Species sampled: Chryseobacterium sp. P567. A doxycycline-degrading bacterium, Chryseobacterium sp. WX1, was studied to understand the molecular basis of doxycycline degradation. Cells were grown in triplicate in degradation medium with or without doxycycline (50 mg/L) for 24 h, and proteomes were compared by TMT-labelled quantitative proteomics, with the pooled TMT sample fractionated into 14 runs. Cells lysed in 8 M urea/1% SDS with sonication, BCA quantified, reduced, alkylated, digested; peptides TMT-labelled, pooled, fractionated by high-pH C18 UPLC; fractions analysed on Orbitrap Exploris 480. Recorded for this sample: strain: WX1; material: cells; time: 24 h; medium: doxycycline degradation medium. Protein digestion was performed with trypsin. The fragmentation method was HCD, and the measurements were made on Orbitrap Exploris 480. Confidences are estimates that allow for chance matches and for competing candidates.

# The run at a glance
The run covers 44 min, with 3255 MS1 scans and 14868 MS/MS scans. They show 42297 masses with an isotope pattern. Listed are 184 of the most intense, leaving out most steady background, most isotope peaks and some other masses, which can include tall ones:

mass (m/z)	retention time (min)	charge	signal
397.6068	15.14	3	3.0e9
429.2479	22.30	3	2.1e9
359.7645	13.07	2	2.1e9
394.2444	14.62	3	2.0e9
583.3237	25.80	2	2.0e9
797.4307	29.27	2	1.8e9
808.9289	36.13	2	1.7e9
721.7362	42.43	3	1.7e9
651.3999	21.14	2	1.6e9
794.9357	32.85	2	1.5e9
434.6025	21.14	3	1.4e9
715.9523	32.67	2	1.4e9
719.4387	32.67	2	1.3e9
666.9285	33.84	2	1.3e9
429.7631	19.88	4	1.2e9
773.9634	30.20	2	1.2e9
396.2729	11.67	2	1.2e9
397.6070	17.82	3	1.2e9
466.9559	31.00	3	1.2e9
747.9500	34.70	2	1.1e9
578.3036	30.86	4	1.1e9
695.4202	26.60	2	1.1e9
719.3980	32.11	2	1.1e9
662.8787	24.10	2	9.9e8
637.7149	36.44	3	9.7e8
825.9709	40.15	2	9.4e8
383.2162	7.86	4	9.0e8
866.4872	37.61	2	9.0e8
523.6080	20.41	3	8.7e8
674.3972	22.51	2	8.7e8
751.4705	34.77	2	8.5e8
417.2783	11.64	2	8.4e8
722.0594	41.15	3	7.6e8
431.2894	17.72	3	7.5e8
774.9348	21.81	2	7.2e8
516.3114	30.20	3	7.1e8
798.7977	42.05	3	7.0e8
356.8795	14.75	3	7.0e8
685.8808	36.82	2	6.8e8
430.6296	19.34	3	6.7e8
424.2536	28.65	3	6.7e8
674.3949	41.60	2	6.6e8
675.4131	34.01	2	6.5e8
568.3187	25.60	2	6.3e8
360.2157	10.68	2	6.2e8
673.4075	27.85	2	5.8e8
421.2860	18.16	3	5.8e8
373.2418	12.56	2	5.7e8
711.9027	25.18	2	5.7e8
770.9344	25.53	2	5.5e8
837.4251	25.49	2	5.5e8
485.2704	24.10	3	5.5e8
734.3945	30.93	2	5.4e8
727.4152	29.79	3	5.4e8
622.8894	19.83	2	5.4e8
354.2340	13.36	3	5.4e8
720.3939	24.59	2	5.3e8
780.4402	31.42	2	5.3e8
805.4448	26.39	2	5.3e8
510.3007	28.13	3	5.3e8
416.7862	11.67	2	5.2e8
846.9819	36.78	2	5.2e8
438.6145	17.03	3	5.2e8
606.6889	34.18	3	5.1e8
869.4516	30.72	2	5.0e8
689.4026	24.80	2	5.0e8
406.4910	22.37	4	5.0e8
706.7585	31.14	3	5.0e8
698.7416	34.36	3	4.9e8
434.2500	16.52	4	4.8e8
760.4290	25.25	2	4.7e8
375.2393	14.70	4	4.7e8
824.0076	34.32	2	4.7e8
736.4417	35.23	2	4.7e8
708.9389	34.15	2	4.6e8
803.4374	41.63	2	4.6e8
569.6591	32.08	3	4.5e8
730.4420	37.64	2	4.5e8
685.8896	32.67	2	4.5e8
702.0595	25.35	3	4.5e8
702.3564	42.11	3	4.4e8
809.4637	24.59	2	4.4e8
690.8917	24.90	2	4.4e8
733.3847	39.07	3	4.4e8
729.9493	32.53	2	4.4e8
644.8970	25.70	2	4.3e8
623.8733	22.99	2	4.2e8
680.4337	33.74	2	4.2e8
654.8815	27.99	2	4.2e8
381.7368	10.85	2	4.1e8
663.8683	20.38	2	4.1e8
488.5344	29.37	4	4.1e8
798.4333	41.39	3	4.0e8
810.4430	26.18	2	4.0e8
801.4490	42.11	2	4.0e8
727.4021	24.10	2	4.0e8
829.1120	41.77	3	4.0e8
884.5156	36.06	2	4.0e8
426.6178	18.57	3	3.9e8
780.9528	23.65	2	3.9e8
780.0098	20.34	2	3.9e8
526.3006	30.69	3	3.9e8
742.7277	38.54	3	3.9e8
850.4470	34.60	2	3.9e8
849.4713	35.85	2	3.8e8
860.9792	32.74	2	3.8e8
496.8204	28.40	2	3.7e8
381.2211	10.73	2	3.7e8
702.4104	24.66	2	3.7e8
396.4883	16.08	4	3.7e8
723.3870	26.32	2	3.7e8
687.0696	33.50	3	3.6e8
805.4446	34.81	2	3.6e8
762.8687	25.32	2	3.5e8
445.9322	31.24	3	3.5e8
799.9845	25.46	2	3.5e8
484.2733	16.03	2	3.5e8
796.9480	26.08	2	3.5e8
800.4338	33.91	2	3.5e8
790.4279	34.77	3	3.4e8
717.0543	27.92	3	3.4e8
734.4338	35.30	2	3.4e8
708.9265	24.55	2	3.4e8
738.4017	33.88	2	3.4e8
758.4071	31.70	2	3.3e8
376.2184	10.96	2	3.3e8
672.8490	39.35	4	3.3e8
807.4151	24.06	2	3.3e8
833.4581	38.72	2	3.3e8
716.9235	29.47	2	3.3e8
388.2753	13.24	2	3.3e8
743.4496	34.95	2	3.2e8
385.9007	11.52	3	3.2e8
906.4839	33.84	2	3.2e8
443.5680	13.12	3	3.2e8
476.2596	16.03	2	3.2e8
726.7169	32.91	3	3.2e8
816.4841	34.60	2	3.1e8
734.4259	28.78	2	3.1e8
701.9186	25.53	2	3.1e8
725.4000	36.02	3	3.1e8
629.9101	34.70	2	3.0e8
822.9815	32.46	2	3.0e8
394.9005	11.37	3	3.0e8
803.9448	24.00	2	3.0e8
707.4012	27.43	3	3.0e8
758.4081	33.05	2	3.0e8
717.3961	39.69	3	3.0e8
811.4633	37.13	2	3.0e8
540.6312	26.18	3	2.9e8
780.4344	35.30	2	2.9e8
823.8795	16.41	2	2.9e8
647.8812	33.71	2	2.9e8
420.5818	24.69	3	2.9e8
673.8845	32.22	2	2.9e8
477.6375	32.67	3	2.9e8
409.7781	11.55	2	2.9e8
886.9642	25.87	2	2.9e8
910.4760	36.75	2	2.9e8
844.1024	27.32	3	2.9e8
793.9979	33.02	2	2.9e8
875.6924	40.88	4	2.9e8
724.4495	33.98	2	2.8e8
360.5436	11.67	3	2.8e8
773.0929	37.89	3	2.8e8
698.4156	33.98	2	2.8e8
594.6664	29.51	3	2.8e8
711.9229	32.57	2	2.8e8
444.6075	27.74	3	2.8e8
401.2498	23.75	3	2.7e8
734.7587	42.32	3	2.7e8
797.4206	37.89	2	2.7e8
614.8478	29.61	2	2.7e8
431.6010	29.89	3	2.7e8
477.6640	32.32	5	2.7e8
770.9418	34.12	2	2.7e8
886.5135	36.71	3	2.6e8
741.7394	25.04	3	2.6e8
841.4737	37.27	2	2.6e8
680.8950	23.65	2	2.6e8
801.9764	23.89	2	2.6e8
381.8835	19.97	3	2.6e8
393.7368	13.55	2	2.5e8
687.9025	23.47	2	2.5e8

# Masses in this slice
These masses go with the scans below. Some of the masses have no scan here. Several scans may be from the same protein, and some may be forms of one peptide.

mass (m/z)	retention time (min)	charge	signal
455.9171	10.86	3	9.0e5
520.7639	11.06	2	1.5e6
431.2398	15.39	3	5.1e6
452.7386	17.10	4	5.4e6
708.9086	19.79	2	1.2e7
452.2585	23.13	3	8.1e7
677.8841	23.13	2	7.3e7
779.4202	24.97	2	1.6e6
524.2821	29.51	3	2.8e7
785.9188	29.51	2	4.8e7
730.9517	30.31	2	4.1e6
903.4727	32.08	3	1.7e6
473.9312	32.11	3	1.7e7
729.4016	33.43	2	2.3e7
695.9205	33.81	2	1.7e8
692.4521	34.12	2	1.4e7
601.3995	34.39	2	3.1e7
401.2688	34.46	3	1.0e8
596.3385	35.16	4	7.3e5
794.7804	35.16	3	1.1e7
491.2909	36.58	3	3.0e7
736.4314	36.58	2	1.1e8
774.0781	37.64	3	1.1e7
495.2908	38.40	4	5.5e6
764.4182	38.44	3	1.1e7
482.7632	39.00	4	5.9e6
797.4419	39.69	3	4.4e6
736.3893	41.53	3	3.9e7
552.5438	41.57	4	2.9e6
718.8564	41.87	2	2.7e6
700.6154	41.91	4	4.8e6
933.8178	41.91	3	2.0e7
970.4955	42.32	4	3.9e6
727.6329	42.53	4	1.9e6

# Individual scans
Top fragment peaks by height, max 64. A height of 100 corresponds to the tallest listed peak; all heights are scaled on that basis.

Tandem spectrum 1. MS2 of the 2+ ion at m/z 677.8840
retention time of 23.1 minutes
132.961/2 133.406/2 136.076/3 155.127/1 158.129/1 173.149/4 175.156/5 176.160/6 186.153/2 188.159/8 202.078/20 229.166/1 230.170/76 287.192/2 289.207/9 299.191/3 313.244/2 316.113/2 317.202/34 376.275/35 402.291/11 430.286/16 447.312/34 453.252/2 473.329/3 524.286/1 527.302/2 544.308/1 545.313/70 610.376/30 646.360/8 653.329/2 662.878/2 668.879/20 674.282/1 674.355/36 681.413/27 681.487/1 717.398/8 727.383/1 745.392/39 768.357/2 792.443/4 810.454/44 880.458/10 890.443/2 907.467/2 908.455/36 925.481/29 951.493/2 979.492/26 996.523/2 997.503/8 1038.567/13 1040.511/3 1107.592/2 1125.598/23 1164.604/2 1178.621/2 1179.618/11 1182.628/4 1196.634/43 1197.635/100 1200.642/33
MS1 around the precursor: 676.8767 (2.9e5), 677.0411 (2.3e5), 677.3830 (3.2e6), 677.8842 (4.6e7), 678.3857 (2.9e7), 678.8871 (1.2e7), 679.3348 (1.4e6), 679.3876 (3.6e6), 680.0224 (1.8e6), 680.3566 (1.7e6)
Top candidate: [+229.1629]-SIDEAYAK[+229.1629]
Probability correct: 99%
Source protein: F0F1 ATP synthase subunit epsilon (EU348_11315, A0A411DN04, Chryseobacterium indologenes)
Peak identities:
376.275: y1+ +K[+229.1629]
447.312: y2+ +A
610.376: y3+ +Y
681.413: y4+ +A
810.454: y5+ +E
925.481: y6+ +D
1038.567: y7+ +I
317.202: b1+ +[+229.1629]-S
430.286: b2+ +I
545.313: b3+ +D
674.355: b4+ +E
745.392: b5+ +A
908.455: b6+ +Y
979.492: b7+ +A
792.443: y5-H2O+
907.467: y6-H2O+
527.302: b3-H2O+
727.383: b5-H2O+
890.443: b6-H2O+
289.207: a1+
402.291: a2+
646.360: a4+
717.398: a5+
880.458: a6+
951.493: a7+
668.879: precursor-H2O++
316.113: internal-DEA
136.076: imm Y
230.170: cleaved tag

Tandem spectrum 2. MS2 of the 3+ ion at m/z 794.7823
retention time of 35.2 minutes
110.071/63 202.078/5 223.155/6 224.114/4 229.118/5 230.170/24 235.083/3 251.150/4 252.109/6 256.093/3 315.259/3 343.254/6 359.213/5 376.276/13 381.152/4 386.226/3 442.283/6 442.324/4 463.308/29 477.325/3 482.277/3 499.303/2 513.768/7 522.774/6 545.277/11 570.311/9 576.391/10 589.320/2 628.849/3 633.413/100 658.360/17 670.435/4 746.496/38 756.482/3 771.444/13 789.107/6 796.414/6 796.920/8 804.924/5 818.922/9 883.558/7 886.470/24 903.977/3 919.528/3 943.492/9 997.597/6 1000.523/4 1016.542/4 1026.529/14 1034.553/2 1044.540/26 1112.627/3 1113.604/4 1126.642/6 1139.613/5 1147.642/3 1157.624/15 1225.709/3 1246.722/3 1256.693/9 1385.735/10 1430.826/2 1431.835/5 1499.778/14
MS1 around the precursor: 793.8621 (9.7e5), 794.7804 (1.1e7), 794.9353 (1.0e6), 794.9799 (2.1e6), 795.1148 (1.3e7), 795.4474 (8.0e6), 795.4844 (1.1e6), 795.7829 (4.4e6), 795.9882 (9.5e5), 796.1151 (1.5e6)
Top candidate: [+229.1629]-EGEILDGTIVENHIGISK[+229.1629]
Probability correct: 99%
Source protein: DNA polymerase III subunit delta (holA, A0A411DKW2, Chryseobacterium indologenes)
Peak identities:
376.276: y1+ +K[+229.1629]
463.308: y2+ +S
576.391: y3+ +I
633.413: y4+ +G
746.496: y5+ +I
883.558: y6+ +H
442.283: y6++
997.597: y7+ +N
499.303: y7++
1126.642: y8+ +E
1225.709: y9+ +V
919.528: y15++
359.213: b1+ +[+229.1629]-E
545.277: b3+ +GE
658.360: b4+ +I
771.444: b5+ +L
886.470: b6+ +D
943.492: b7+ +G
1044.540: b8+ +T
1157.624: b9+ +I
1256.693: b10+ +V
1385.735: b11+ +E
1499.778: b12+ +N
818.922: b13++ +H
903.977: b15++ +IG
223.155: y2-H2O++
1026.529: b8-H2O+
1139.613: b9-H2O+
1016.542: a8+
789.107: precursor-NH3+++
224.114: internal-NH-CO
229.118: internal-LD
251.150: internal-HI
252.109: internal-NH
381.152: internal-ENH
110.071: imm H
230.170: cleaved tag

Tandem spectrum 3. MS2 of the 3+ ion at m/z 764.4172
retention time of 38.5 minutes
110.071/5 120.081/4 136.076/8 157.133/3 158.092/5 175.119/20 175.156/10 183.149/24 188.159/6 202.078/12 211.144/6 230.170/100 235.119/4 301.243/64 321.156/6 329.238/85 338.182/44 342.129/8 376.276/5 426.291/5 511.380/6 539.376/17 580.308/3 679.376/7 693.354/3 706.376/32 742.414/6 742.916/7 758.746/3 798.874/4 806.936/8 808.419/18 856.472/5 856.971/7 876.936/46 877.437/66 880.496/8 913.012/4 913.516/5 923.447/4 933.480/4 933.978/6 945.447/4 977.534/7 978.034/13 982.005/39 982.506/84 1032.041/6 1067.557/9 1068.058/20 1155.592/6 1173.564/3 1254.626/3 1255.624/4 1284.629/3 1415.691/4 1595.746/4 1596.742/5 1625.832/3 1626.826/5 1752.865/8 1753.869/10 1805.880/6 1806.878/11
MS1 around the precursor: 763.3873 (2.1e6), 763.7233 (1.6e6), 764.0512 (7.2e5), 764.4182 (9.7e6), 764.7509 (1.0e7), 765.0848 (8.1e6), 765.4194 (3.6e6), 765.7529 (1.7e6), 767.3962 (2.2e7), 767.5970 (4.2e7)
Top candidate: [+229.1629]-VPIPEDMK[+229.1629]DEVLEYR
Probability correct: 99%
Source protein: Elongation factor G (fusA, A0A411DNN3, Chryseobacterium indologenes)
Peak identities:
175.119: y1+ +R
338.182: y2+ +Y
580.308: y4+ +LE
679.376: y5+ +V
808.419: y6+ +E
923.447: y7+ +D
706.376: y9++ +MK[+229.1629]
1752.865: y12+ +PED
876.936: y12++
933.480: y13++ +I
982.005: y14++ +P
329.238: b1+ +[+229.1629]-V
426.291: b2+ +P
539.376: b3+ +I
880.496: b6+ +PED
742.414: b9++ +MK[+229.1629]D
806.936: b10++ +E
856.472: b11++ +V
913.012: b12++ +L
977.534: b13++ +E
158.092: y1-NH3+
321.156: y2-NH3+
301.243: a1+
511.380: a3+
758.746: precursor-NH3+++
183.149: internal-PI-CO
211.144: internal-PI
342.129: internal-PED
136.076: imm Y
230.170: cleaved tag
742.916: b9++ isotope
856.971: b11++ isotope
877.437: y12++ isotope
913.516: b12++ isotope
933.978: y13++ isotope
978.034: b13++ isotope
982.506: y14++ isotope
1753.869: y12+ isotope

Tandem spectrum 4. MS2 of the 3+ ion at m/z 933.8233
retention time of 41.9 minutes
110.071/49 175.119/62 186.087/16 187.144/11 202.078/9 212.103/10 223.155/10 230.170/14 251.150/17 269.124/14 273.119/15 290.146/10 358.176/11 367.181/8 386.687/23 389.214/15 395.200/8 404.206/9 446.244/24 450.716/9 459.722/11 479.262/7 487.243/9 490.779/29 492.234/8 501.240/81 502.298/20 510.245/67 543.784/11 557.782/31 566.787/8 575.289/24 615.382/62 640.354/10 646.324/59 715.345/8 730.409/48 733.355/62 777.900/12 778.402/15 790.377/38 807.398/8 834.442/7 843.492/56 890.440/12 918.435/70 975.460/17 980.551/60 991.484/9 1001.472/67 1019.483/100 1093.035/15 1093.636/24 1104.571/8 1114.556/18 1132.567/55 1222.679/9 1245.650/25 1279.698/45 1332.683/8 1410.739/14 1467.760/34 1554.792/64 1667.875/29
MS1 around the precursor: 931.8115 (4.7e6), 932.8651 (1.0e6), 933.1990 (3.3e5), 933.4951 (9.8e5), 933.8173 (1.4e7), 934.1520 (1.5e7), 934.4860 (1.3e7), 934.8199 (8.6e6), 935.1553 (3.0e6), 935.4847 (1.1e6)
Top candidate: [+229.1629]-TDEASGQTIISGMGELHLDIIVDR
Probability correct: 90%
Source protein: Elongation factor G (fusA, A0A411DNN3, Chryseobacterium indologenes)
Peak identities:
175.119: y1+ +R
290.146: y2+ +D
389.214: y3+ +V
502.298: y4+ +I
615.382: y5+ +I
730.409: y6+ +D
843.492: y7+ +L
980.551: y8+ +H
490.779: y8++
1093.636: y9+ +L
1222.679: y10+ +E
1279.698: y11+ +G
640.354: y11++
1410.739: y12+ +M
1467.760: y13+ +G
1554.792: y14+ +S
777.900: y14++
1667.875: y15+ +I
834.442: y15++
446.244: b2+ +[+229.1629]-TD
575.289: b3+ +E
646.324: b4+ +A
733.355: b5+ +S
790.377: b6+ +G
918.435: b7+ +Q
1019.483: b8+ +T
1132.567: b9+ +I
1245.650: b10+ +I
1332.683: b11+ +S
1093.035: b19++
273.119: y2-NH3+
1104.571: y21-NH3++
715.345: b5-H2O+
1001.472: b8-H2O+
1114.556: b9-H2O+
890.440: a7+
991.484: a8+
186.087: internal-GQ
223.155: internal-LH-CO
251.150: internal-LH
479.262: internal-LHLD
110.071: imm H
230.170: cleaved tag
778.402: y14++ isotope

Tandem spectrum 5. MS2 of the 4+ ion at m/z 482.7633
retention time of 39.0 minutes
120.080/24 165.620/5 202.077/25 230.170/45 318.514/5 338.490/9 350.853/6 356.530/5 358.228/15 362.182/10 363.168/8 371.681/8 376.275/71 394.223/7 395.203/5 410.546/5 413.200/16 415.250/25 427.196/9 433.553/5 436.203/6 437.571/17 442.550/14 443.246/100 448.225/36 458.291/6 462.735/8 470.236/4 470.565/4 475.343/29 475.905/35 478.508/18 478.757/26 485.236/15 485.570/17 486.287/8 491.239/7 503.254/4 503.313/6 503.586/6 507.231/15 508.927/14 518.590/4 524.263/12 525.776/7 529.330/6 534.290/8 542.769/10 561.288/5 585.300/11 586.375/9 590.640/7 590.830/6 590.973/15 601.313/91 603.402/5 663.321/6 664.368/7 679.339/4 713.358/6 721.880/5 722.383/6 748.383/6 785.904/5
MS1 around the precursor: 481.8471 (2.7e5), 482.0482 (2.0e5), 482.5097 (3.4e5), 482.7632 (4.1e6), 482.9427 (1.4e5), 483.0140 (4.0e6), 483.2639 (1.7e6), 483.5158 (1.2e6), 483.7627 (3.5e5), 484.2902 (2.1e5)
Top candidate: not identified

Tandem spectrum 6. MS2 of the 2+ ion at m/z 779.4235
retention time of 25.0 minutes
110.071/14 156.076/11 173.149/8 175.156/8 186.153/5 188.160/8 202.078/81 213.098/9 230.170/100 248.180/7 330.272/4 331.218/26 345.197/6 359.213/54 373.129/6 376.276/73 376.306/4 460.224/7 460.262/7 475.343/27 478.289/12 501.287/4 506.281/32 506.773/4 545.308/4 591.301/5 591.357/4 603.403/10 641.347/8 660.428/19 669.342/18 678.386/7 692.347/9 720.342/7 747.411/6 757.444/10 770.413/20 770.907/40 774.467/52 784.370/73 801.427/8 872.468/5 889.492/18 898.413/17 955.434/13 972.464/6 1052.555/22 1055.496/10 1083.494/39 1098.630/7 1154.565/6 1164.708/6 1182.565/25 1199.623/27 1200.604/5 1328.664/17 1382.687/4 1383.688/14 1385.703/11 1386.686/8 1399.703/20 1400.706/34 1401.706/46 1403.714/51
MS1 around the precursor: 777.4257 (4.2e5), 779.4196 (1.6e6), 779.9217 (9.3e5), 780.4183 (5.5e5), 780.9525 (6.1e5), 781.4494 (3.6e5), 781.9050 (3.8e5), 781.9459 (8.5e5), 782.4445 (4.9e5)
Top candidate: [+229.1629]-EFYDNGQVK[+229.1629]
Probability correct: 90%
Source protein: Toxin-antitoxin system YwqK family antitoxin (EU348_18820, A0A411DRZ7, Chryseobacterium indologenes)
Peak identities:
376.276: y1+ +K[+229.1629]
475.343: y2+ +V
603.403: y3+ +Q
660.428: y4+ +G
774.467: y5+ +N
889.492: y6+ +D
1052.555: y7+ +Y
1199.623: y8+ +F
359.213: b1+ +[+229.1629]-E
506.281: b2+ +F
669.342: b3+ +Y
784.370: b4+ +D
898.413: b5+ +N
955.434: b6+ +G
1083.494: b7+ +Q
1182.565: b8+ +V
757.444: y5-NH3+
872.468: y6-NH3+
331.218: a1+
478.289: a2+
641.347: a3+
1055.496: a7+
1154.565: a8+
770.413: precursor-H2O++
770.907: precursor-NH3++
230.170: cleaved tag

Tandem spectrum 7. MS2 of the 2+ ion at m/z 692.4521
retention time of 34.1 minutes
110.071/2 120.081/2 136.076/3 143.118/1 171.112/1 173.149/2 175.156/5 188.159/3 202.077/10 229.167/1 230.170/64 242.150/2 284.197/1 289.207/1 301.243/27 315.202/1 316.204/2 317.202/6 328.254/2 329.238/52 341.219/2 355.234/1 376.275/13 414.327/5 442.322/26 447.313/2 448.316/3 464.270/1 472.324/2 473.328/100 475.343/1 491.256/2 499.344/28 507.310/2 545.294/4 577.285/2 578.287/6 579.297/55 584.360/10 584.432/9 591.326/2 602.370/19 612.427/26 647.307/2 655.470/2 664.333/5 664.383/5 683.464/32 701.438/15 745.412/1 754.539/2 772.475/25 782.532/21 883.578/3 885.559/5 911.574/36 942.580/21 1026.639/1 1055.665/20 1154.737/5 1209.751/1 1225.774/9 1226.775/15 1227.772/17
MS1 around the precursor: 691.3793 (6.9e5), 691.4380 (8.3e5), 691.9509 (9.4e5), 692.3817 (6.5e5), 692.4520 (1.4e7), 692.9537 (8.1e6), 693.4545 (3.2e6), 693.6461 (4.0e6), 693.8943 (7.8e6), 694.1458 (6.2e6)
Top candidate: [+229.1629]-VIGIAVEPK[+229.1629]
Probability correct: 99%
Source protein: Elongation factor G (fusA, A0A411DNN3, Chryseobacterium indologenes)
Peak identities:
376.275: y1+ +K[+229.1629]
473.328: y2+ +P
602.370: y3+ +E
701.438: y4+ +V
772.475: y5+ +A
885.559: y6+ +I
942.580: y7+ +G
1055.665: y8+ +I
329.238: b1+ +[+229.1629]-V
442.322: b2+ +I
499.344: b3+ +G
612.427: b4+ +I
683.464: b5+ +A
782.532: b6+ +V
911.574: b7+ +E
584.360: y3-H2O+
301.243: a1+
414.327: a2+
584.432: a4+
655.470: a5+
754.539: a6+
883.578: a7+
143.118: internal-IG-CO
171.112: internal-IG
242.150: internal-GIA
284.197: internal-IGI
341.219: internal-GIAV
355.234: internal-IGIA
230.170: cleaved tag

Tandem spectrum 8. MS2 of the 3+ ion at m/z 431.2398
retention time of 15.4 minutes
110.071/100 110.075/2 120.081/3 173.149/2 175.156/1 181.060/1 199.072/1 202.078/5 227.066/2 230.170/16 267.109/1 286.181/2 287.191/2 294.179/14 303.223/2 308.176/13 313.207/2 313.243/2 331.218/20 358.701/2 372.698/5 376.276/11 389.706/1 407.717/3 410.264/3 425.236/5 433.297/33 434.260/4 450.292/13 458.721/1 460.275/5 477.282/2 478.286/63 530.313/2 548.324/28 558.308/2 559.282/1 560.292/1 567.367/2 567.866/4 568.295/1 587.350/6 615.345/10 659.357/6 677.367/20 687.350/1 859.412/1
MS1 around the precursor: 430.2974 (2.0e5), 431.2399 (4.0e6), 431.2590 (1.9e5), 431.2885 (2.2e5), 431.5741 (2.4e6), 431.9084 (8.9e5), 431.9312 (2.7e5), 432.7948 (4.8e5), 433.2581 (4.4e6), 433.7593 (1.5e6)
Top candidate: [+229.1629]-TFHEDGK[+229.1629]
Probability correct: 99%
Source protein: Toxin-antitoxin system YwqK family antitoxin (EU348_18820, A0A411DRZ7, Chryseobacterium indologenes)
Peak identities:
376.276: y1+ +K[+229.1629]
433.297: y2+ +G
548.324: y3+ +D
677.367: y4+ +E
407.717: y5++ +H
331.218: b1+ +[+229.1629]-T
478.286: b2+ +F
615.345: b3+ +H
308.176: b3++
372.698: b4++ +E
859.412: b5+ +D
458.721: b6++ +G
530.313: y3-H2O+
659.357: y4-H2O+
460.275: b2-H2O+
303.223: a1+
450.292: a2+
587.350: a3+
425.236: precursor-H2O+++
267.109: internal-HE
110.071: imm H
120.081: imm F
230.170: cleaved tag

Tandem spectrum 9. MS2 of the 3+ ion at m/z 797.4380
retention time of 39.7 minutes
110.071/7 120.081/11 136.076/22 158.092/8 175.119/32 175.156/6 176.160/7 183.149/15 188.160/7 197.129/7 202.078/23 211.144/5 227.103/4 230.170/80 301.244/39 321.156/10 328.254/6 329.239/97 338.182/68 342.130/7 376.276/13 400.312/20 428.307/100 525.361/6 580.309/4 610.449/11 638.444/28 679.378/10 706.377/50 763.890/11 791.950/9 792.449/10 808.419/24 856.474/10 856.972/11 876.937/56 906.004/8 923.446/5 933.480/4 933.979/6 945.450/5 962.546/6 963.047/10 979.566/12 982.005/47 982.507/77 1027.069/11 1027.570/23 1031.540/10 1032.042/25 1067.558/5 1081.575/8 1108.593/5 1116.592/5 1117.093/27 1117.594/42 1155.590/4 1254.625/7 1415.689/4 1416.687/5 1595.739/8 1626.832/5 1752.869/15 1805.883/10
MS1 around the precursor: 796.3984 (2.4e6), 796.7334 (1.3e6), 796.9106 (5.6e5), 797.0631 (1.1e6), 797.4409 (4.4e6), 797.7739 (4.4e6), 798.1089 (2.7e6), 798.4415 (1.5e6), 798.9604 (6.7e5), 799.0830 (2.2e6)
Relative to scan 3, the neutral mass is about 99.06 Da heavier. The peaks in common include that scan's y5+, y6+, y7+, y9++, y12+, y12++, y13++ and y14++. Shifted by that mass, divided by the ion's charge: scan 3's b2+ to 525.361 (b3+ here), b3+ to 638.444 (b4+ here), b6+ to 979.566 (b7+ here), b9++ to 791.950 (b10++ here), b10++ to 856.474 (b11++ here).
Top candidate: [+229.1629]-VVPIPEDMK[+229.1629]DEVLEYR
Probability correct: 99%
Source protein: Elongation factor G (fusA, A0A411DNN3, Chryseobacterium indologenes)
Peak identities:
175.119: y1+ +R
338.182: y2+ +Y
580.309: y4+ +LE
679.378: y5+ +V
808.419: y6+ +E
923.446: y7+ +D
706.377: y9++ +MK[+229.1629]
763.890: y10++ +D
1752.869: y12+ +PE
876.937: y12++
933.480: y13++ +I
982.005: y14++ +P
1031.540: y15++ +V
329.239: b1+ +[+229.1629]-V
428.307: b2+ +V
525.361: b3+ +P
638.444: b4+ +I
979.566: b7+ +PED
791.950: b10++ +MK[+229.1629]D
856.474: b11++ +E
906.004: b12++ +V
962.546: b13++ +L
1027.069: b14++ +E
1108.593: b15++ +Y
158.092: y1-NH3+
321.156: y2-NH3+
301.244: a1+
400.312: a2+
610.449: a4+
183.149: internal-PI-CO
197.129: internal-VP
211.144: internal-PI
227.103: internal-PE
342.130: internal-PED
945.450: internal-PEDMK[+229.1629]D
136.076: imm Y
230.170: cleaved tag
792.449: b10++ isotope
856.972: b11++ isotope
933.979: y13++ isotope
963.047: b13++ isotope
982.507: y14++ isotope
1027.570: b14++ isotope
1032.042: y15++ isotope

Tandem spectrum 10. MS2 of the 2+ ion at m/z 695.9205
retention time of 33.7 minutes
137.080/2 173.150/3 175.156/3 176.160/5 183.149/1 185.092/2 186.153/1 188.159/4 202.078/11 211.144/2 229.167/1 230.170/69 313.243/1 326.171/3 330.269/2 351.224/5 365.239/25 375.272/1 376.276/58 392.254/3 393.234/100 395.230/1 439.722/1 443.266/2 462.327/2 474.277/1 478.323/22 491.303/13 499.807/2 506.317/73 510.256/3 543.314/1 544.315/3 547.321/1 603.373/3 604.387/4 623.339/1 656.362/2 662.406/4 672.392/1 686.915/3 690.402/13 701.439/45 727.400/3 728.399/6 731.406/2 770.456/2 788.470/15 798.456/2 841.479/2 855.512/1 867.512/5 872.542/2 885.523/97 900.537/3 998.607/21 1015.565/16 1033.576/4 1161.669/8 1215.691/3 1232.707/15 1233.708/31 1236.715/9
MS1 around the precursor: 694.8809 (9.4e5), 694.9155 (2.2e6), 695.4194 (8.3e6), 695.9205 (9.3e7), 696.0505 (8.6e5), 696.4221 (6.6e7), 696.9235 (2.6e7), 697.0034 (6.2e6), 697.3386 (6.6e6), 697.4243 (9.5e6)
Top candidate: [+229.1629]-YLPSPLDK[+229.1629]
Probability correct: 99%
Source protein: Elongation factor G (fusA, A0A411DNN3, Chryseobacterium indologenes)
Peak identities:
376.276: y1+ +K[+229.1629]
491.303: y2+ +D
604.387: y3+ +L
701.439: y4+ +P
351.224: y4++
788.470: y5+ +S
885.523: y6+ +P
443.266: y6++
998.607: y7+ +L
499.807: y7++
393.234: b1+ +[+229.1629]-Y
506.317: b2+ +L
603.373: b3+ +P
690.402: b4+ +S
900.537: b6+ +PL
1015.565: b7+ +D
474.277: y2-NH3+
770.456: y5-H2O+
867.512: y6-H2O+
672.392: b4-H2O+
365.239: a1+
478.323: a2+
662.406: a4+
872.542: a6+
686.915: precursor-H2O++
183.149: internal-LP-CO
185.092: internal-PS
211.144: internal-LP
326.171: internal-PLD
395.230: internal-LPSP
510.256: internal-PSPLD
230.170: cleaved tag

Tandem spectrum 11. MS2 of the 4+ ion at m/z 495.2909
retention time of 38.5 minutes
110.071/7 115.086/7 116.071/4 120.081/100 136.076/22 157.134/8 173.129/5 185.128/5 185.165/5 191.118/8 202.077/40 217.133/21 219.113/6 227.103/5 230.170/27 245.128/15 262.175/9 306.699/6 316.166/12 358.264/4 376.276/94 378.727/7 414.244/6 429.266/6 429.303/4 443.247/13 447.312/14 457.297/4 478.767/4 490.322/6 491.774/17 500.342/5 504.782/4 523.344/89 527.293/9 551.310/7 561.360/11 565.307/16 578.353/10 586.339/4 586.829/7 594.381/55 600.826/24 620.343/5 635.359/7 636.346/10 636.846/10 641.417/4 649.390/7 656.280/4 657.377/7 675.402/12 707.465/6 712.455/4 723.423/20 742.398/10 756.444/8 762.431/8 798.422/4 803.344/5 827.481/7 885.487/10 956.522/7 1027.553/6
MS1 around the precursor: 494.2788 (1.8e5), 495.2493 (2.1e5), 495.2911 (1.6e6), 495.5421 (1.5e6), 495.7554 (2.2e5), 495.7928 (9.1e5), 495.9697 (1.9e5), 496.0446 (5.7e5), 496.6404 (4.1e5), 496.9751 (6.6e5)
Top candidate: [+229.1629]-KPSVDEPFAALAFK[+229.1629]
Probability correct: 65%
Alternative assignments: K[+229.1629]PSVDEPFAALAFK[+229.1629] 35%
Source protein: Elongation factor G (fusA, A0A411DNN3, Chryseobacterium indologenes)
Peak identities (first sequence):
376.276: y1+ +K[+229.1629]
523.344: y2+ +F
262.175: y2++
594.381: y3+ +A
707.465: y4+ +L
358.264: b1+ +[+229.1629]-K
641.417: b4+ +PSV
756.444: b5+ +D
378.727: b5++
885.487: b6+ +E
443.247: b6++
491.774: b7++ +P
565.307: b8++ +F
600.826: b9++ +A
636.346: b10++ +A
157.134: internal-AL-CO
185.128: internal-AL
191.118: internal-FA-CO
217.133: internal-PF-CO
219.113: internal-FA
227.103: internal-EP
245.128: internal-PF
316.166: internal-PFA
120.081: imm F
230.170: cleaved tag
636.846: b10++ isotope

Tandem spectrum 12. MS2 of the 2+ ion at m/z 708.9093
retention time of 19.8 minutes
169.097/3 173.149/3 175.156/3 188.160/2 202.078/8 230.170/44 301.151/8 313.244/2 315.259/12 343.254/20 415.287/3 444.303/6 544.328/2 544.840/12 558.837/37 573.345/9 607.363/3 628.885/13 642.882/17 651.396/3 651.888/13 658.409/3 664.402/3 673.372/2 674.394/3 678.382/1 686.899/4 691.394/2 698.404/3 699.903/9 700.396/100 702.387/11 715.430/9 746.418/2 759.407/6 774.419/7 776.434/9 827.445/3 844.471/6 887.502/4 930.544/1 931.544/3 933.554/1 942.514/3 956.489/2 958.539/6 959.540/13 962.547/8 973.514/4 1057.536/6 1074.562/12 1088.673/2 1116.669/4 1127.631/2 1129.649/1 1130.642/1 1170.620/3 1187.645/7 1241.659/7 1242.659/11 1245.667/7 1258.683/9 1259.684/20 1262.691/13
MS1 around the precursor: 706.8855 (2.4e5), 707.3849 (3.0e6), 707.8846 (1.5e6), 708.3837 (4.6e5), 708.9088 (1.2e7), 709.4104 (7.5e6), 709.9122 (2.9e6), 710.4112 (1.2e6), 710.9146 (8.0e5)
Top candidate: [+229.1629]-LTEEGK[+229.1629]PAN
Probability correct: 99%
Source protein: Elongation factor Ts (tsf, A0A1Z3W582, Chryseobacterium indologenes)
Peak identities:
301.151: y3+ +PAN
658.409: y4+ +K[+229.1629]
715.430: y5+ +G
844.471: y6+ +E
973.514: y7+ +E
1074.562: y8+ +T
343.254: b1+ +[+229.1629]-L
444.303: b2+ +T
573.345: b3+ +E
702.387: b4+ +E
759.407: b5+ +G
1116.669: b6+ +K[+229.1629]
558.837: b6++
607.363: b7++ +P
642.882: b8++ +A
698.404: y5-NH3+
827.445: y6-NH3+
956.489: y7-NH3+
1057.536: y8-NH3+
315.259: a1+
674.394: a4+
1088.673: a6+
699.903: precursor-H2O++
700.396: precursor-NH3++
169.097: internal-PA
415.287: internal-GK[+229.1629]
544.328: internal-EGK[+229.1629]
673.372: internal-EEGK[+229.1629]
230.170: cleaved tag

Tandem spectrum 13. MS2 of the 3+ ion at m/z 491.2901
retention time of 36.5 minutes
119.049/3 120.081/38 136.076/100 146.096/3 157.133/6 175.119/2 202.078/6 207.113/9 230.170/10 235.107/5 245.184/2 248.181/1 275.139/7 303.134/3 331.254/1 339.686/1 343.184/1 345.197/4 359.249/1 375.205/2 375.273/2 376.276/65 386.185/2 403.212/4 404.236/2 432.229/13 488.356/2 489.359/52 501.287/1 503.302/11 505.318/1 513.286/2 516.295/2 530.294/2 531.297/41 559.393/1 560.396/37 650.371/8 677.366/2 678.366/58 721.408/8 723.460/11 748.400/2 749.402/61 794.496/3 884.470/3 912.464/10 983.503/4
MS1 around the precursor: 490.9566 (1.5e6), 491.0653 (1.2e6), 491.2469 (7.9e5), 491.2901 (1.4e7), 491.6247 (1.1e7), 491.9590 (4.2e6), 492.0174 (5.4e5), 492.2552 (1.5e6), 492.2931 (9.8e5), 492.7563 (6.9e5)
Top candidate: [+229.1629]-DSVFAYAIK[+229.1629]
Probability correct: 99%
Source protein: F0F1 ATP synthase subunit epsilon (EU348_11315, A0A411DN04, Chryseobacterium indologenes)
Peak identities:
376.276: y1+ +K[+229.1629]
489.359: y2+ +I
245.184: y2++
560.396: y3+ +A
723.460: y4+ +Y
794.496: y5+ +A
345.197: b1+ +[+229.1629]-D
432.229: b2+ +S
531.297: b3+ +V
678.366: b4+ +F
749.402: b5+ +A
912.464: b6+ +Y
983.503: b7+ +A
359.249: y1-NH3+
513.286: b3-H2O+
404.236: a2+
503.302: a3+
650.371: a4+
721.408: a5+
884.470: a6+
207.113: internal-AY-CO
235.107: internal-AY
120.081: imm F
136.076: imm Y
230.170: cleaved tag

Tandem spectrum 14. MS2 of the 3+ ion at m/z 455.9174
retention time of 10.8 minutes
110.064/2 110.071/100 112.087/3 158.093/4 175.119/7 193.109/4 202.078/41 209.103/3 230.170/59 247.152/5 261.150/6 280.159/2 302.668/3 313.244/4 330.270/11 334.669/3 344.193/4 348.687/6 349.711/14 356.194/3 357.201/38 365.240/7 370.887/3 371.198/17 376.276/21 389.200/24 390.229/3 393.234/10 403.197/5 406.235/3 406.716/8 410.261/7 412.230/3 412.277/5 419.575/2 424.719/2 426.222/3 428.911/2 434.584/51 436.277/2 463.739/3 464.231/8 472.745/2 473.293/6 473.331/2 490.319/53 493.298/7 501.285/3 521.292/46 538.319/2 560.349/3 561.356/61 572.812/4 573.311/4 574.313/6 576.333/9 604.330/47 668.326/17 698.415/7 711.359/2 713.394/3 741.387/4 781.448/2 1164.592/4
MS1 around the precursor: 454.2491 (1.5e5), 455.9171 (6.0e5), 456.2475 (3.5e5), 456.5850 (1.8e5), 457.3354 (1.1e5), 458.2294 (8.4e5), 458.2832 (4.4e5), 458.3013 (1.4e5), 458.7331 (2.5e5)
Top candidate: [+229.1629]-YQM[+15.9949]HANK[+229.1629]
Probability correct: 99%
Source protein: Elongation factor G (fusA, A0A411DNN3, Chryseobacterium indologenes)
Peak identities:
376.276: y1+ +K[+229.1629]
490.319: y2+ +N
561.356: y3+ +A
698.415: y4+ +H
349.711: y4++
393.234: b1+ +[+229.1629]-Y
521.292: b2+ +Q
668.326: b3+ +M[+15.9949]
403.197: b4++ +H
473.293: y2-NH3+
781.448: y5-CH4SO+
604.330: b3-CH4SO+
741.387: b4-CH4SO+
365.240: a1+
493.298: a2+
434.584: precursor-CH4SO+++
209.103: internal-HA
110.071: imm H
230.170: cleaved tag

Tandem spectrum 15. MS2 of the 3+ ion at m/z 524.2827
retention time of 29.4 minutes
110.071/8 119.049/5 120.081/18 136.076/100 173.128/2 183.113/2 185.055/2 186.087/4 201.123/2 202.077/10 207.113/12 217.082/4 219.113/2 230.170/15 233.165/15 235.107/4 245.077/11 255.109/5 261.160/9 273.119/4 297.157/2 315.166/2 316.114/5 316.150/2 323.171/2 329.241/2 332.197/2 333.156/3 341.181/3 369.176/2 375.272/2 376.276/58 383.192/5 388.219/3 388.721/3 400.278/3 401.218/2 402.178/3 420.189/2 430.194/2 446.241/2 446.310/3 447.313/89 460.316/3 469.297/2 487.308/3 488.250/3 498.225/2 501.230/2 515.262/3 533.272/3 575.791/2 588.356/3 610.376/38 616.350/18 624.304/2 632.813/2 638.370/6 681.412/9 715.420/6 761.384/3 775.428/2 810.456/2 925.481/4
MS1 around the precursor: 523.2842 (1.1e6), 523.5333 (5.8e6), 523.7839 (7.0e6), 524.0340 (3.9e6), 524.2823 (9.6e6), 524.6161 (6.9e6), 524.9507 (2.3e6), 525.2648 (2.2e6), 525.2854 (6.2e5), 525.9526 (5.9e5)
Compared with scan 1, this peptide measures about 216.07 Da heavier. Recurring here: scan 1's y1+, y2+, y3+, y4+, y5+ and y6+. Shifted by that mass: scan 1's b1+ to 533.272 (b5+ here), b3+ to 761.384 (b7+ here).
Top candidate: LFANSIDEAYAK[+229.1629]
Probability correct: 99%
Source protein: F0F1 ATP synthase subunit epsilon (EU348_11315, A0A411DN04, Chryseobacterium indologenes)
Peak identities:
376.276: y1+ +K[+229.1629]
447.313: y2+ +A
610.376: y3+ +Y
681.412: y4+ +A
810.456: y5+ +E
925.481: y6+ +D
261.160: b2+ +LF
332.197: b3+ +A
446.241: b4+ +N
533.272: b5+ +S
761.384: b7+ +ID
515.262: b5-H2O+
233.165: a2+
173.128: internal-SI-CO
183.113: internal-SI-H2O
186.087: internal-AN
201.123: internal-SI
207.113: internal-AY-CO
217.082: internal-DE-CO
219.113: internal-FA
235.107: internal-AY
245.077: internal-DE
255.109: internal-ANS-H2O
273.119: internal-ANS
297.157: internal-NSI-H2O
315.166: internal-NSI
316.114: internal-DEA
316.150: internal-SID
333.156: internal-FAN
420.189: internal-FANS
430.194: internal-NSID
120.081: imm F
136.076: imm Y
230.170: cleaved tag

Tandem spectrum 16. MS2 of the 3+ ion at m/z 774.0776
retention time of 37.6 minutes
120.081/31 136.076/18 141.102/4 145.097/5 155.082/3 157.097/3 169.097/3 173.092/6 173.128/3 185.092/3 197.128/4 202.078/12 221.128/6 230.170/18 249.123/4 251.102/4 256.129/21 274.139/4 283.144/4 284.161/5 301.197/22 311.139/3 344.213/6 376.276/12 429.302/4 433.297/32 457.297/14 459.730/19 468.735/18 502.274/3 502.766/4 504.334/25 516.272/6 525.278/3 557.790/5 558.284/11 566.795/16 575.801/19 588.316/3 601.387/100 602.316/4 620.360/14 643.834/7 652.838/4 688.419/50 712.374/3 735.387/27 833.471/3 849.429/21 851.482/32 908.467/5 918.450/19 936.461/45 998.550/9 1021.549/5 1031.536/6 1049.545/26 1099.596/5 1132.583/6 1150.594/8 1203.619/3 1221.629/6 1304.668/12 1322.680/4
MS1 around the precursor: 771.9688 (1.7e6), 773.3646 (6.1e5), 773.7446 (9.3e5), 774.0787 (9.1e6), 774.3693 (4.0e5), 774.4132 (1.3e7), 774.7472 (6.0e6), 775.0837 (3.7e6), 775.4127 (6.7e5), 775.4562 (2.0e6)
Top candidate: [+229.1629]-NIYDNSLTATFYSPAGK[+229.1629]
Probability correct: 99%
Source protein: Toxin-antitoxin system YwqK family antitoxin (EU348_18820, A0A411DRZ7, Chryseobacterium indologenes)
Peak identities:
376.276: y1+ +K[+229.1629]
433.297: y2+ +G
504.334: y3+ +A
601.387: y4+ +P
301.197: y4++
688.419: y5+ +S
851.482: y6+ +Y
998.550: y7+ +F
1099.596: y8+ +T
344.213: b1+ +[+229.1629]-N
457.297: b2+ +I
620.360: b3+ +Y
735.387: b4+ +D
849.429: b5+ +N
936.461: b6+ +S
1049.545: b7+ +L
1150.594: b8+ +T
1221.629: b9+ +A
1322.680: b10+ +T
833.471: y6-H2O+
918.450: b6-H2O+
1031.536: b7-H2O+
1132.583: b8-H2O+
1203.619: b9-H2O+
1304.668: b10-H2O+
429.302: a2+
908.467: a6+
1021.549: a7+
141.102: internal-PA-CO
145.097: internal-TA-CO
155.082: internal-TA-H2O
157.097: internal-SP-CO
169.097: internal-PA
173.092: internal-TA
185.092: internal-SP
221.128: internal-TF-CO
249.123: internal-TF
251.102: internal-YS
256.129: internal-SPA
274.139: internal-TAT
283.144: internal-FY-CO
311.139: internal-FY
120.081: imm F
136.076: imm Y
230.170: cleaved tag

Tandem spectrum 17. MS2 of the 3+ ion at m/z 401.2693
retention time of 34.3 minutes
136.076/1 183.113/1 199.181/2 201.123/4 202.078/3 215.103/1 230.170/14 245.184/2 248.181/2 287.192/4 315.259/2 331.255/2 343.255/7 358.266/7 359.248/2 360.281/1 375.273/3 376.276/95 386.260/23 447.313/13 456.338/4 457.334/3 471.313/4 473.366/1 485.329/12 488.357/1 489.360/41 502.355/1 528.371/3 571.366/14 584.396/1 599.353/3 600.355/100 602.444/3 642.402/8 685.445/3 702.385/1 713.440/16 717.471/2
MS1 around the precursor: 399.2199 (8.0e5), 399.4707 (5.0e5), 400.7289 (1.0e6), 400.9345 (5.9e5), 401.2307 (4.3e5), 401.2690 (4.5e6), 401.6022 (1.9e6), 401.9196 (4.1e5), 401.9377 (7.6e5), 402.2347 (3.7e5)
Top candidate: [+229.1629]-GVVDLIK[+229.1629]
Probability correct: 98%
Source protein: Elongation factor G (fusA, A0A411DNN3, Chryseobacterium indologenes)
Peak identities:
376.276: y1+ +K[+229.1629]
489.360: y2+ +I
245.184: y2++
602.444: y3+ +L
717.471: y4+ +D
287.192: b1+ +[+229.1629]-G
386.260: b2+ +V
485.329: b3+ +V
600.355: b4+ +D
713.440: b5+ +L
359.248: y1-NH3+
358.266: a2+
457.334: a3+
685.445: a5+
215.103: internal-VD
230.170: cleaved tag

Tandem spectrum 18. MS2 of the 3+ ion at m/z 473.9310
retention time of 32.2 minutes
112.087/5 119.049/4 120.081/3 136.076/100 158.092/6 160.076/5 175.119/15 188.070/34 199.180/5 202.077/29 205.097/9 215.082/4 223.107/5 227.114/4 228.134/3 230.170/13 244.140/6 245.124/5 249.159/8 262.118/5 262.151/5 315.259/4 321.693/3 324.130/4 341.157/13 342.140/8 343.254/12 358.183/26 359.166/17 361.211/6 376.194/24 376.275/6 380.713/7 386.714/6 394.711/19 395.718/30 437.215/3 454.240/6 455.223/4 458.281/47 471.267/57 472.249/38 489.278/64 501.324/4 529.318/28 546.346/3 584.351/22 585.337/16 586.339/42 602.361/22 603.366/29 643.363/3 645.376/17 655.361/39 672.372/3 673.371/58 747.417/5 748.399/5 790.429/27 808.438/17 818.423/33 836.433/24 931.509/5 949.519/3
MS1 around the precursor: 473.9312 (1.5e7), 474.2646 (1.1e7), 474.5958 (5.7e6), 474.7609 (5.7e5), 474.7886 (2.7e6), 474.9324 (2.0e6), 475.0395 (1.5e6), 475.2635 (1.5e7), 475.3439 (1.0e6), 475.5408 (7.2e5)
Top candidate: [+229.1629]-LDAGSYILNS[-18.0106]R
Probability correct: 75%
Source protein: Elongation factor G (fusA, A0A411DNN3, Chryseobacterium indologenes), if the peptide is right
Peak identities:
175.119: y1+ +R
244.140: y2+ +S[-18.0106]
358.183: y3+ +N
471.267: y4+ +L
584.351: y5+ +I
747.417: y6+ +Y
343.254: b1+ +[+229.1629]-L
458.281: b2+ +D
529.318: b3+ +A
586.339: b4+ +G
673.371: b5+ +S
836.433: b6+ +Y
949.519: b7+ +I
158.092: y1-NH3+
227.114: y2-NH3+
341.157: y3-NH3+
454.240: y4-NH3+
655.361: b5-H2O+
818.423: b6-H2O+
931.509: b7-H2O+
315.259: a1+
501.324: a3+
645.376: a5+
808.438: a6+
228.134: internal-LN
112.087: imm R-NH3
136.076: imm Y
230.170: cleaved tag

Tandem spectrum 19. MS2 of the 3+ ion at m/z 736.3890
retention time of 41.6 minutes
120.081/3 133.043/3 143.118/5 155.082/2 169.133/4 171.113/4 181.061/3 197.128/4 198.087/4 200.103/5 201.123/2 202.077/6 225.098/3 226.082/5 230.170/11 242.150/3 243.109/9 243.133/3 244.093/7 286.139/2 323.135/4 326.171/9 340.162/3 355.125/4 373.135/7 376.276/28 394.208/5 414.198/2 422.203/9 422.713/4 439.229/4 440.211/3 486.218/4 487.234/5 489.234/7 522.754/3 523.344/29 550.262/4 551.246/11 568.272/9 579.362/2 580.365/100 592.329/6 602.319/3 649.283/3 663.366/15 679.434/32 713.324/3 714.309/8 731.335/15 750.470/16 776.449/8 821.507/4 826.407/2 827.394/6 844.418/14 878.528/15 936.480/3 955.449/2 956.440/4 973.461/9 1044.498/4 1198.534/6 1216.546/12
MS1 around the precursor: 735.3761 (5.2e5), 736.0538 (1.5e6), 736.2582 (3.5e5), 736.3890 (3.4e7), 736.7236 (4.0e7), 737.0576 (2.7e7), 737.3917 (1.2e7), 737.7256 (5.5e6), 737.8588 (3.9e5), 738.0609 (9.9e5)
Top candidate: QNPVEYIEAGDIGAAVGFK[+229.1629]
Probability correct: 99%
Source protein: Elongation factor G (fusA, A0A411DNN3, Chryseobacterium indologenes)
Peak identities:
376.276: y1+ +K[+229.1629]
523.344: y2+ +F
580.365: y3+ +G
679.434: y4+ +V
750.470: y5+ +A
821.507: y6+ +A
878.528: y7+ +G
243.109: b2+ +QN
340.162: b3+ +P
439.229: b4+ +V
568.272: b5+ +E
731.335: b6+ +Y
844.418: b7+ +I
973.461: b8+ +E
1044.498: b9+ +A
1216.546: b11+ +GD
225.098: b2-H2O+
226.082: b2-NH3+
323.135: b3-NH3+
422.203: b4-NH3+
550.262: b5-H2O+
551.246: b5-NH3+
713.324: b6-H2O+
714.309: b6-NH3+
826.407: b7-H2O+
827.394: b7-NH3+
955.449: b8-H2O+
956.440: b8-NH3+
1198.534: b11-H2O+
143.118: internal-IG-CO
169.133: internal-PV-CO
171.113: internal-IG
197.128: internal-PV
200.103: internal-GAA
242.150: internal-IGA
243.133: internal-IE
244.093: internal-AGD
286.139: internal-GDI
326.171: internal-PVE
373.135: internal-EAGD
440.211: internal-NPVE
489.234: internal-PVEY
602.319: internal-PVEYI
120.081: imm F
230.170: cleaved tag

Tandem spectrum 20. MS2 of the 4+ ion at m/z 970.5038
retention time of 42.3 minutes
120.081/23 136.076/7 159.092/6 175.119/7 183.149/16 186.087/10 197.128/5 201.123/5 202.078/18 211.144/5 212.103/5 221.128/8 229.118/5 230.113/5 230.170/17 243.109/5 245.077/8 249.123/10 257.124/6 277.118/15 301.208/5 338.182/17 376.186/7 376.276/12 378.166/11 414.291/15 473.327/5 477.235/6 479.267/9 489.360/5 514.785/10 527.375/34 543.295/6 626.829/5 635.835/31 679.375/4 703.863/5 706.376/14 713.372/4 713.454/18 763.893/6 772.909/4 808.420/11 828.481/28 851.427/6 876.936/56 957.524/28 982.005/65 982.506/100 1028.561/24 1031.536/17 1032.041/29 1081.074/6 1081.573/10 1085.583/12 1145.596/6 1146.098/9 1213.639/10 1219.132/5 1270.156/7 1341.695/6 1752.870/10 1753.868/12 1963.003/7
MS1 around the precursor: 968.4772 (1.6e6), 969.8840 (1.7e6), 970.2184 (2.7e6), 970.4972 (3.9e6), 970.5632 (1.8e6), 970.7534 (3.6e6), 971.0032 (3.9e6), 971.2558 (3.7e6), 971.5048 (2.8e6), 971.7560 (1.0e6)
Compared with scan 9, this peptide measures about 1488.69 Da heavier. Recurring here: that scan's y5+, y6+, y9++, y10++, y12+, y12++, y14++ and y15++.
Top candidate: [+229.1629]-AIIWDEAGQGATFEVVPIPEDMK[+229.1629]DEVLEYR
Probability correct: 99%
Source protein: Elongation factor G (fusA, A0A411DNN3, Chryseobacterium indologenes)
Peak identities:
175.119: y1+ +R
338.182: y2+ +Y
679.375: y5+ +VLE
808.420: y6+ +E
706.376: y9++ +MK[+229.1629]D
763.893: y10++ +D
1752.870: y12+ +PE
876.936: y12++
1963.003: y14+ +PI
982.005: y14++
1031.536: y15++ +V
1081.074: y16++ +V
1145.596: y17++ +E
1219.132: y18++ +F
301.208: b1+ +[+229.1629]-A
414.291: b2+ +I
527.375: b3+ +I
713.454: b4+ +W
828.481: b5+ +D
957.524: b6+ +E
1028.561: b7+ +A
1085.583: b8+ +G
1213.639: b9+ +Q
1341.695: b11+ +GA
183.149: internal-PI-CO
186.087: internal-GQ
197.128: internal-VP
201.123: internal-EV-CO
211.144: internal-PI
212.103: internal-GAT-H2O
221.128: internal-TF-CO
229.118: internal-EV
230.113: internal-GAT
243.109: internal-GQG
245.077: internal-DE
249.123: internal-TF
257.124: internal-AGQ
277.118: internal-FE
376.186: internal-FEV
378.166: internal-TFE
477.235: internal-TFEV
120.081: imm F
136.076: imm Y
159.092: imm W
230.170: cleaved tag
982.506: y14++ isotope
1032.041: y15++ isotope
1081.573: y16++ isotope
1146.098: y17++ isotope
1753.868: y12+ isotope

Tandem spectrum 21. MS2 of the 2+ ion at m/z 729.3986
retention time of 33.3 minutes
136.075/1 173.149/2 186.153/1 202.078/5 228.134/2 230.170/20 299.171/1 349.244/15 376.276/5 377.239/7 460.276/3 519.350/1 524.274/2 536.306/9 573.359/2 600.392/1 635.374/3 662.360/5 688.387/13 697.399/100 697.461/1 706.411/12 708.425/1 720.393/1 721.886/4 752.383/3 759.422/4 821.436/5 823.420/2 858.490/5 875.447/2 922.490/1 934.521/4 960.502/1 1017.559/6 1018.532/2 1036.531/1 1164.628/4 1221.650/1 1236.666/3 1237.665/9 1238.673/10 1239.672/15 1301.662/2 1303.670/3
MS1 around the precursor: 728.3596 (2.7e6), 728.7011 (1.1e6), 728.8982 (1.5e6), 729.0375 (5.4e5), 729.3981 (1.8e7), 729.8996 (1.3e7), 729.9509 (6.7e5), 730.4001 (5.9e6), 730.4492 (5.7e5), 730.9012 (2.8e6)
Top candidate: [+229.1629]-FM[+15.9949]LDAVC[+57.0215]K[+229.1629]
Probability correct: 99%
Source protein: Elongation factor G (fusA, A0A411DNN3, Chryseobacterium indologenes)
Peak identities:
376.276: y1+ +K[+229.1629]
536.306: y2+ +C[+57.0215]
635.374: y3+ +V
706.411: y4+ +A
821.436: y5+ +D
934.521: y6+ +L
377.239: b1+ +[+229.1629]-F
524.274: b2+ +M[+15.9949]
752.383: b4+ +LD
823.420: b5+ +A
922.490: b6+ +V
1017.559: y7-CH4SO+
460.276: b2-CH4SO+
573.359: b3-CH4SO+
688.387: b4-CH4SO+
759.422: b5-CH4SO+
858.490: b6-CH4SO+
349.244: a1+
697.399: precursor-CH4SO++
720.393: precursor-H2O++
230.170: cleaved tag

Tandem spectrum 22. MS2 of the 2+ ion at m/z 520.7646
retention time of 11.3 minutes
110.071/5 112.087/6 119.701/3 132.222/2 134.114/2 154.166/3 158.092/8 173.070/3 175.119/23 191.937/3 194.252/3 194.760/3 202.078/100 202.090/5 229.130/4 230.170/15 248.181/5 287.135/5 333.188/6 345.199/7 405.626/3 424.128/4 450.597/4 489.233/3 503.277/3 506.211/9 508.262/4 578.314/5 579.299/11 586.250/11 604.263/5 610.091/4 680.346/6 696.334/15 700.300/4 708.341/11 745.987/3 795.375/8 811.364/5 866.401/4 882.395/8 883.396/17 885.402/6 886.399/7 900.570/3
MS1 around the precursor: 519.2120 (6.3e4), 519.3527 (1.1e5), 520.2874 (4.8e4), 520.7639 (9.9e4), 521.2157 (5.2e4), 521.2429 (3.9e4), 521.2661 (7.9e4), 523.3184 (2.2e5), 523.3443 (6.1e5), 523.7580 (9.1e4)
Top candidate: [+229.1629]-DYAESAR
Probability correct: 98%
Source protein: DNA polymerase III subunit delta (holA, A0A411DKW2, Chryseobacterium indologenes)
Peak identities:
175.119: y1+ +R
333.188: y3+ +SA
696.334: y6+ +YAE
345.199: b1+ +[+229.1629]-D
508.262: b2+ +Y
579.299: b3+ +A
708.341: b4+ +E
795.375: b5+ +S
158.092: y1-NH3+
229.130: y2-NH3+
680.346: a4+
112.087: imm R-NH3
230.170: cleaved tag

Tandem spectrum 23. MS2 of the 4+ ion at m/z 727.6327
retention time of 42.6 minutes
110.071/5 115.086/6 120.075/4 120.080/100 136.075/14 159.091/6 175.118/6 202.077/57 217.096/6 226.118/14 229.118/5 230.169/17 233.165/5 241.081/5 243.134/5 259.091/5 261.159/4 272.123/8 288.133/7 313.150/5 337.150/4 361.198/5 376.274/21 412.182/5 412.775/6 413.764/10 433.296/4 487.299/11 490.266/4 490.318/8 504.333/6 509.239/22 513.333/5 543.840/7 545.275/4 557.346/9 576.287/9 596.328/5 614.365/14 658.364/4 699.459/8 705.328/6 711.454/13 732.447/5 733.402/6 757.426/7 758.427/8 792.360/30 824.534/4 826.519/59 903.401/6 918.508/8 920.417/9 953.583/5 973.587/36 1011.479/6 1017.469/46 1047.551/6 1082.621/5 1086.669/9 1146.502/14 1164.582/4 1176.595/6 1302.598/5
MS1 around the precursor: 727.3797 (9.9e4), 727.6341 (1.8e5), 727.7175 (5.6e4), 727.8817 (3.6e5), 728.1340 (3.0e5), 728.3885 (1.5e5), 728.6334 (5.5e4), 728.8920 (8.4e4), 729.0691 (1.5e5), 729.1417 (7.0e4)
Top candidate: [+229.1629]-VLDGLVFLFSAVDGVEPQSETNWR
Probability correct: 99%
Source protein: Elongation factor G (fusA, A0A411DNN3, Chryseobacterium indologenes)
Peak identities:
175.118: y1+ +R
361.198: y2+ +W
576.287: y4+ +TN
705.328: y5+ +E
792.360: y6+ +S
920.417: y7+ +Q
1017.469: y8+ +P
509.239: y8++
1146.502: y9+ +E
1302.598: y11+ +GV
557.346: b3+ +[+229.1629]-VLD
614.365: b4+ +G
826.519: b6+ +LV
973.587: b7+ +F
1086.669: b8+ +L
226.118: internal-PQ
229.118: internal-LD
233.165: internal-FL-CO
261.159: internal-FL
272.123: internal-VDG
313.150: internal-PQS
120.080: imm F
159.091: imm W
230.169: cleaved tag

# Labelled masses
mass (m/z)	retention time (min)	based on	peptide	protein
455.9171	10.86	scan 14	[+229.1629]-YQM[+15.9949]HANK[+229.1629]	fusA
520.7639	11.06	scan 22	[+229.1629]-DYAESAR	holA
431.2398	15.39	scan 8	[+229.1629]-TFHEDGK[+229.1629]	Toxin-antitoxin system YwqK family antitoxin (A0A411DRZ7)
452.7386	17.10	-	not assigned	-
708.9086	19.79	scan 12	[+229.1629]-LTEEGK[+229.1629]PAN	tsf
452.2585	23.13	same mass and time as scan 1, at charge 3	[+229.1629]-SIDEAYAK[+229.1629]	F0F1 ATP synthase subunit epsilon (A0A411DN04)
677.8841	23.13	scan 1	[+229.1629]-SIDEAYAK[+229.1629]	F0F1 ATP synthase subunit epsilon (A0A411DN04)
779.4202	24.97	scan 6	[+229.1629]-EFYDNGQVK[+229.1629]	Toxin-antitoxin system YwqK family antitoxin (A0A411DRZ7)
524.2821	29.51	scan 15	LFANSIDEAYAK[+229.1629]	F0F1 ATP synthase subunit epsilon (A0A411DN04)
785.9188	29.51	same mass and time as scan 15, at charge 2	LFANSIDEAYAK[+229.1629]	F0F1 ATP synthase subunit epsilon (A0A411DN04)
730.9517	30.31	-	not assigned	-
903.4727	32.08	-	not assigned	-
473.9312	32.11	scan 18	[+229.1629]-LDAGSYILNS[-18.0106]R (uncertain)	fusA, if the peptide is right
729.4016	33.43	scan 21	[+229.1629]-FM[+15.9949]LDAVC[+57.0215]K[+229.1629]	fusA
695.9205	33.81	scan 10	[+229.1629]-YLPSPLDK[+229.1629]	fusA
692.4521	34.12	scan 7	[+229.1629]-VIGIAVEPK[+229.1629]	fusA
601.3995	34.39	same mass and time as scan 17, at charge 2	[+229.1629]-GVVDLIK[+229.1629]	fusA
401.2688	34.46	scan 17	[+229.1629]-GVVDLIK[+229.1629]	fusA
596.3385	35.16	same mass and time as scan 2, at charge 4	[+229.1629]-EGEILDGTIVENHIGISK[+229.1629]	holA
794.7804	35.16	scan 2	[+229.1629]-EGEILDGTIVENHIGISK[+229.1629]	holA
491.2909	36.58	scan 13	[+229.1629]-DSVFAYAIK[+229.1629]	F0F1 ATP synthase subunit epsilon (A0A411DN04)
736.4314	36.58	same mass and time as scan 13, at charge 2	[+229.1629]-DSVFAYAIK[+229.1629]	F0F1 ATP synthase subunit epsilon (A0A411DN04)
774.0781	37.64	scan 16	[+229.1629]-NIYDNSLTATFYSPAGK[+229.1629]	Toxin-antitoxin system YwqK family antitoxin (A0A411DRZ7)
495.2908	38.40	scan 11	[+229.1629]-KPSVDEPFAALAFK[+229.1629] (site uncertain)	fusA
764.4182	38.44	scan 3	[+229.1629]-VPIPEDMK[+229.1629]DEVLEYR	fusA
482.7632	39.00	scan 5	not assigned	-
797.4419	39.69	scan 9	[+229.1629]-VVPIPEDMK[+229.1629]DEVLEYR	fusA
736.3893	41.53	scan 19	QNPVEYIEAGDIGAAVGFK[+229.1629]	fusA
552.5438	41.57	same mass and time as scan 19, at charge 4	QNPVEYIEAGDIGAAVGFK[+229.1629]	fusA
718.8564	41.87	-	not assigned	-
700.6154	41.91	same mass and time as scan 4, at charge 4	[+229.1629]-TDEASGQTIISGMGELHLDIIVDR	fusA
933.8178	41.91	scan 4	[+229.1629]-TDEASGQTIISGMGELHLDIIVDR	fusA
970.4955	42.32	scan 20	[+229.1629]-AIIWDEAGQGATFEVVPIPEDMK[+229.1629]DEVLEYR	fusA
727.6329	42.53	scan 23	[+229.1629]-VLDGLVFLFSAVDGVEPQSETNWR	fusA

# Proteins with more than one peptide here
- Scans 1, 13 and 15: 3 peptides of F0F1 ATP synthase subunit epsilon (EU348_11315, A0A411DN04, Chryseobacterium indologenes). These scans cover residues 49-60 and 69-77 of its 93 residues.
- Scans 2 and 22: 2 peptides of DNA polymerase III subunit delta (holA, A0A411DKW2, Chryseobacterium indologenes). These scans cover residues 194-211 and 287-293 of its 345 residues.
- Scans 3, 4, 7, 9, 10, 11, 14, 17, 19, 20, 21 and 23: 12 peptides of Elongation factor G (fusA, A0A411DNN3, Chryseobacterium indologenes). These scans cover residues 109-132, 185-191, 194-223, 282-297, 314-327, 368-393, 419-427 and 453-476 of its 705 residues. Scan 18 may belong here too.
- Scans 6, 8 and 16: 3 peptides of Toxin-antitoxin system YwqK family antitoxin (EU348_18820, A0A411DRZ7, Chryseobacterium indologenes). These scans cover residues 34-42, 101-117 and 135-141 of its 206 residues.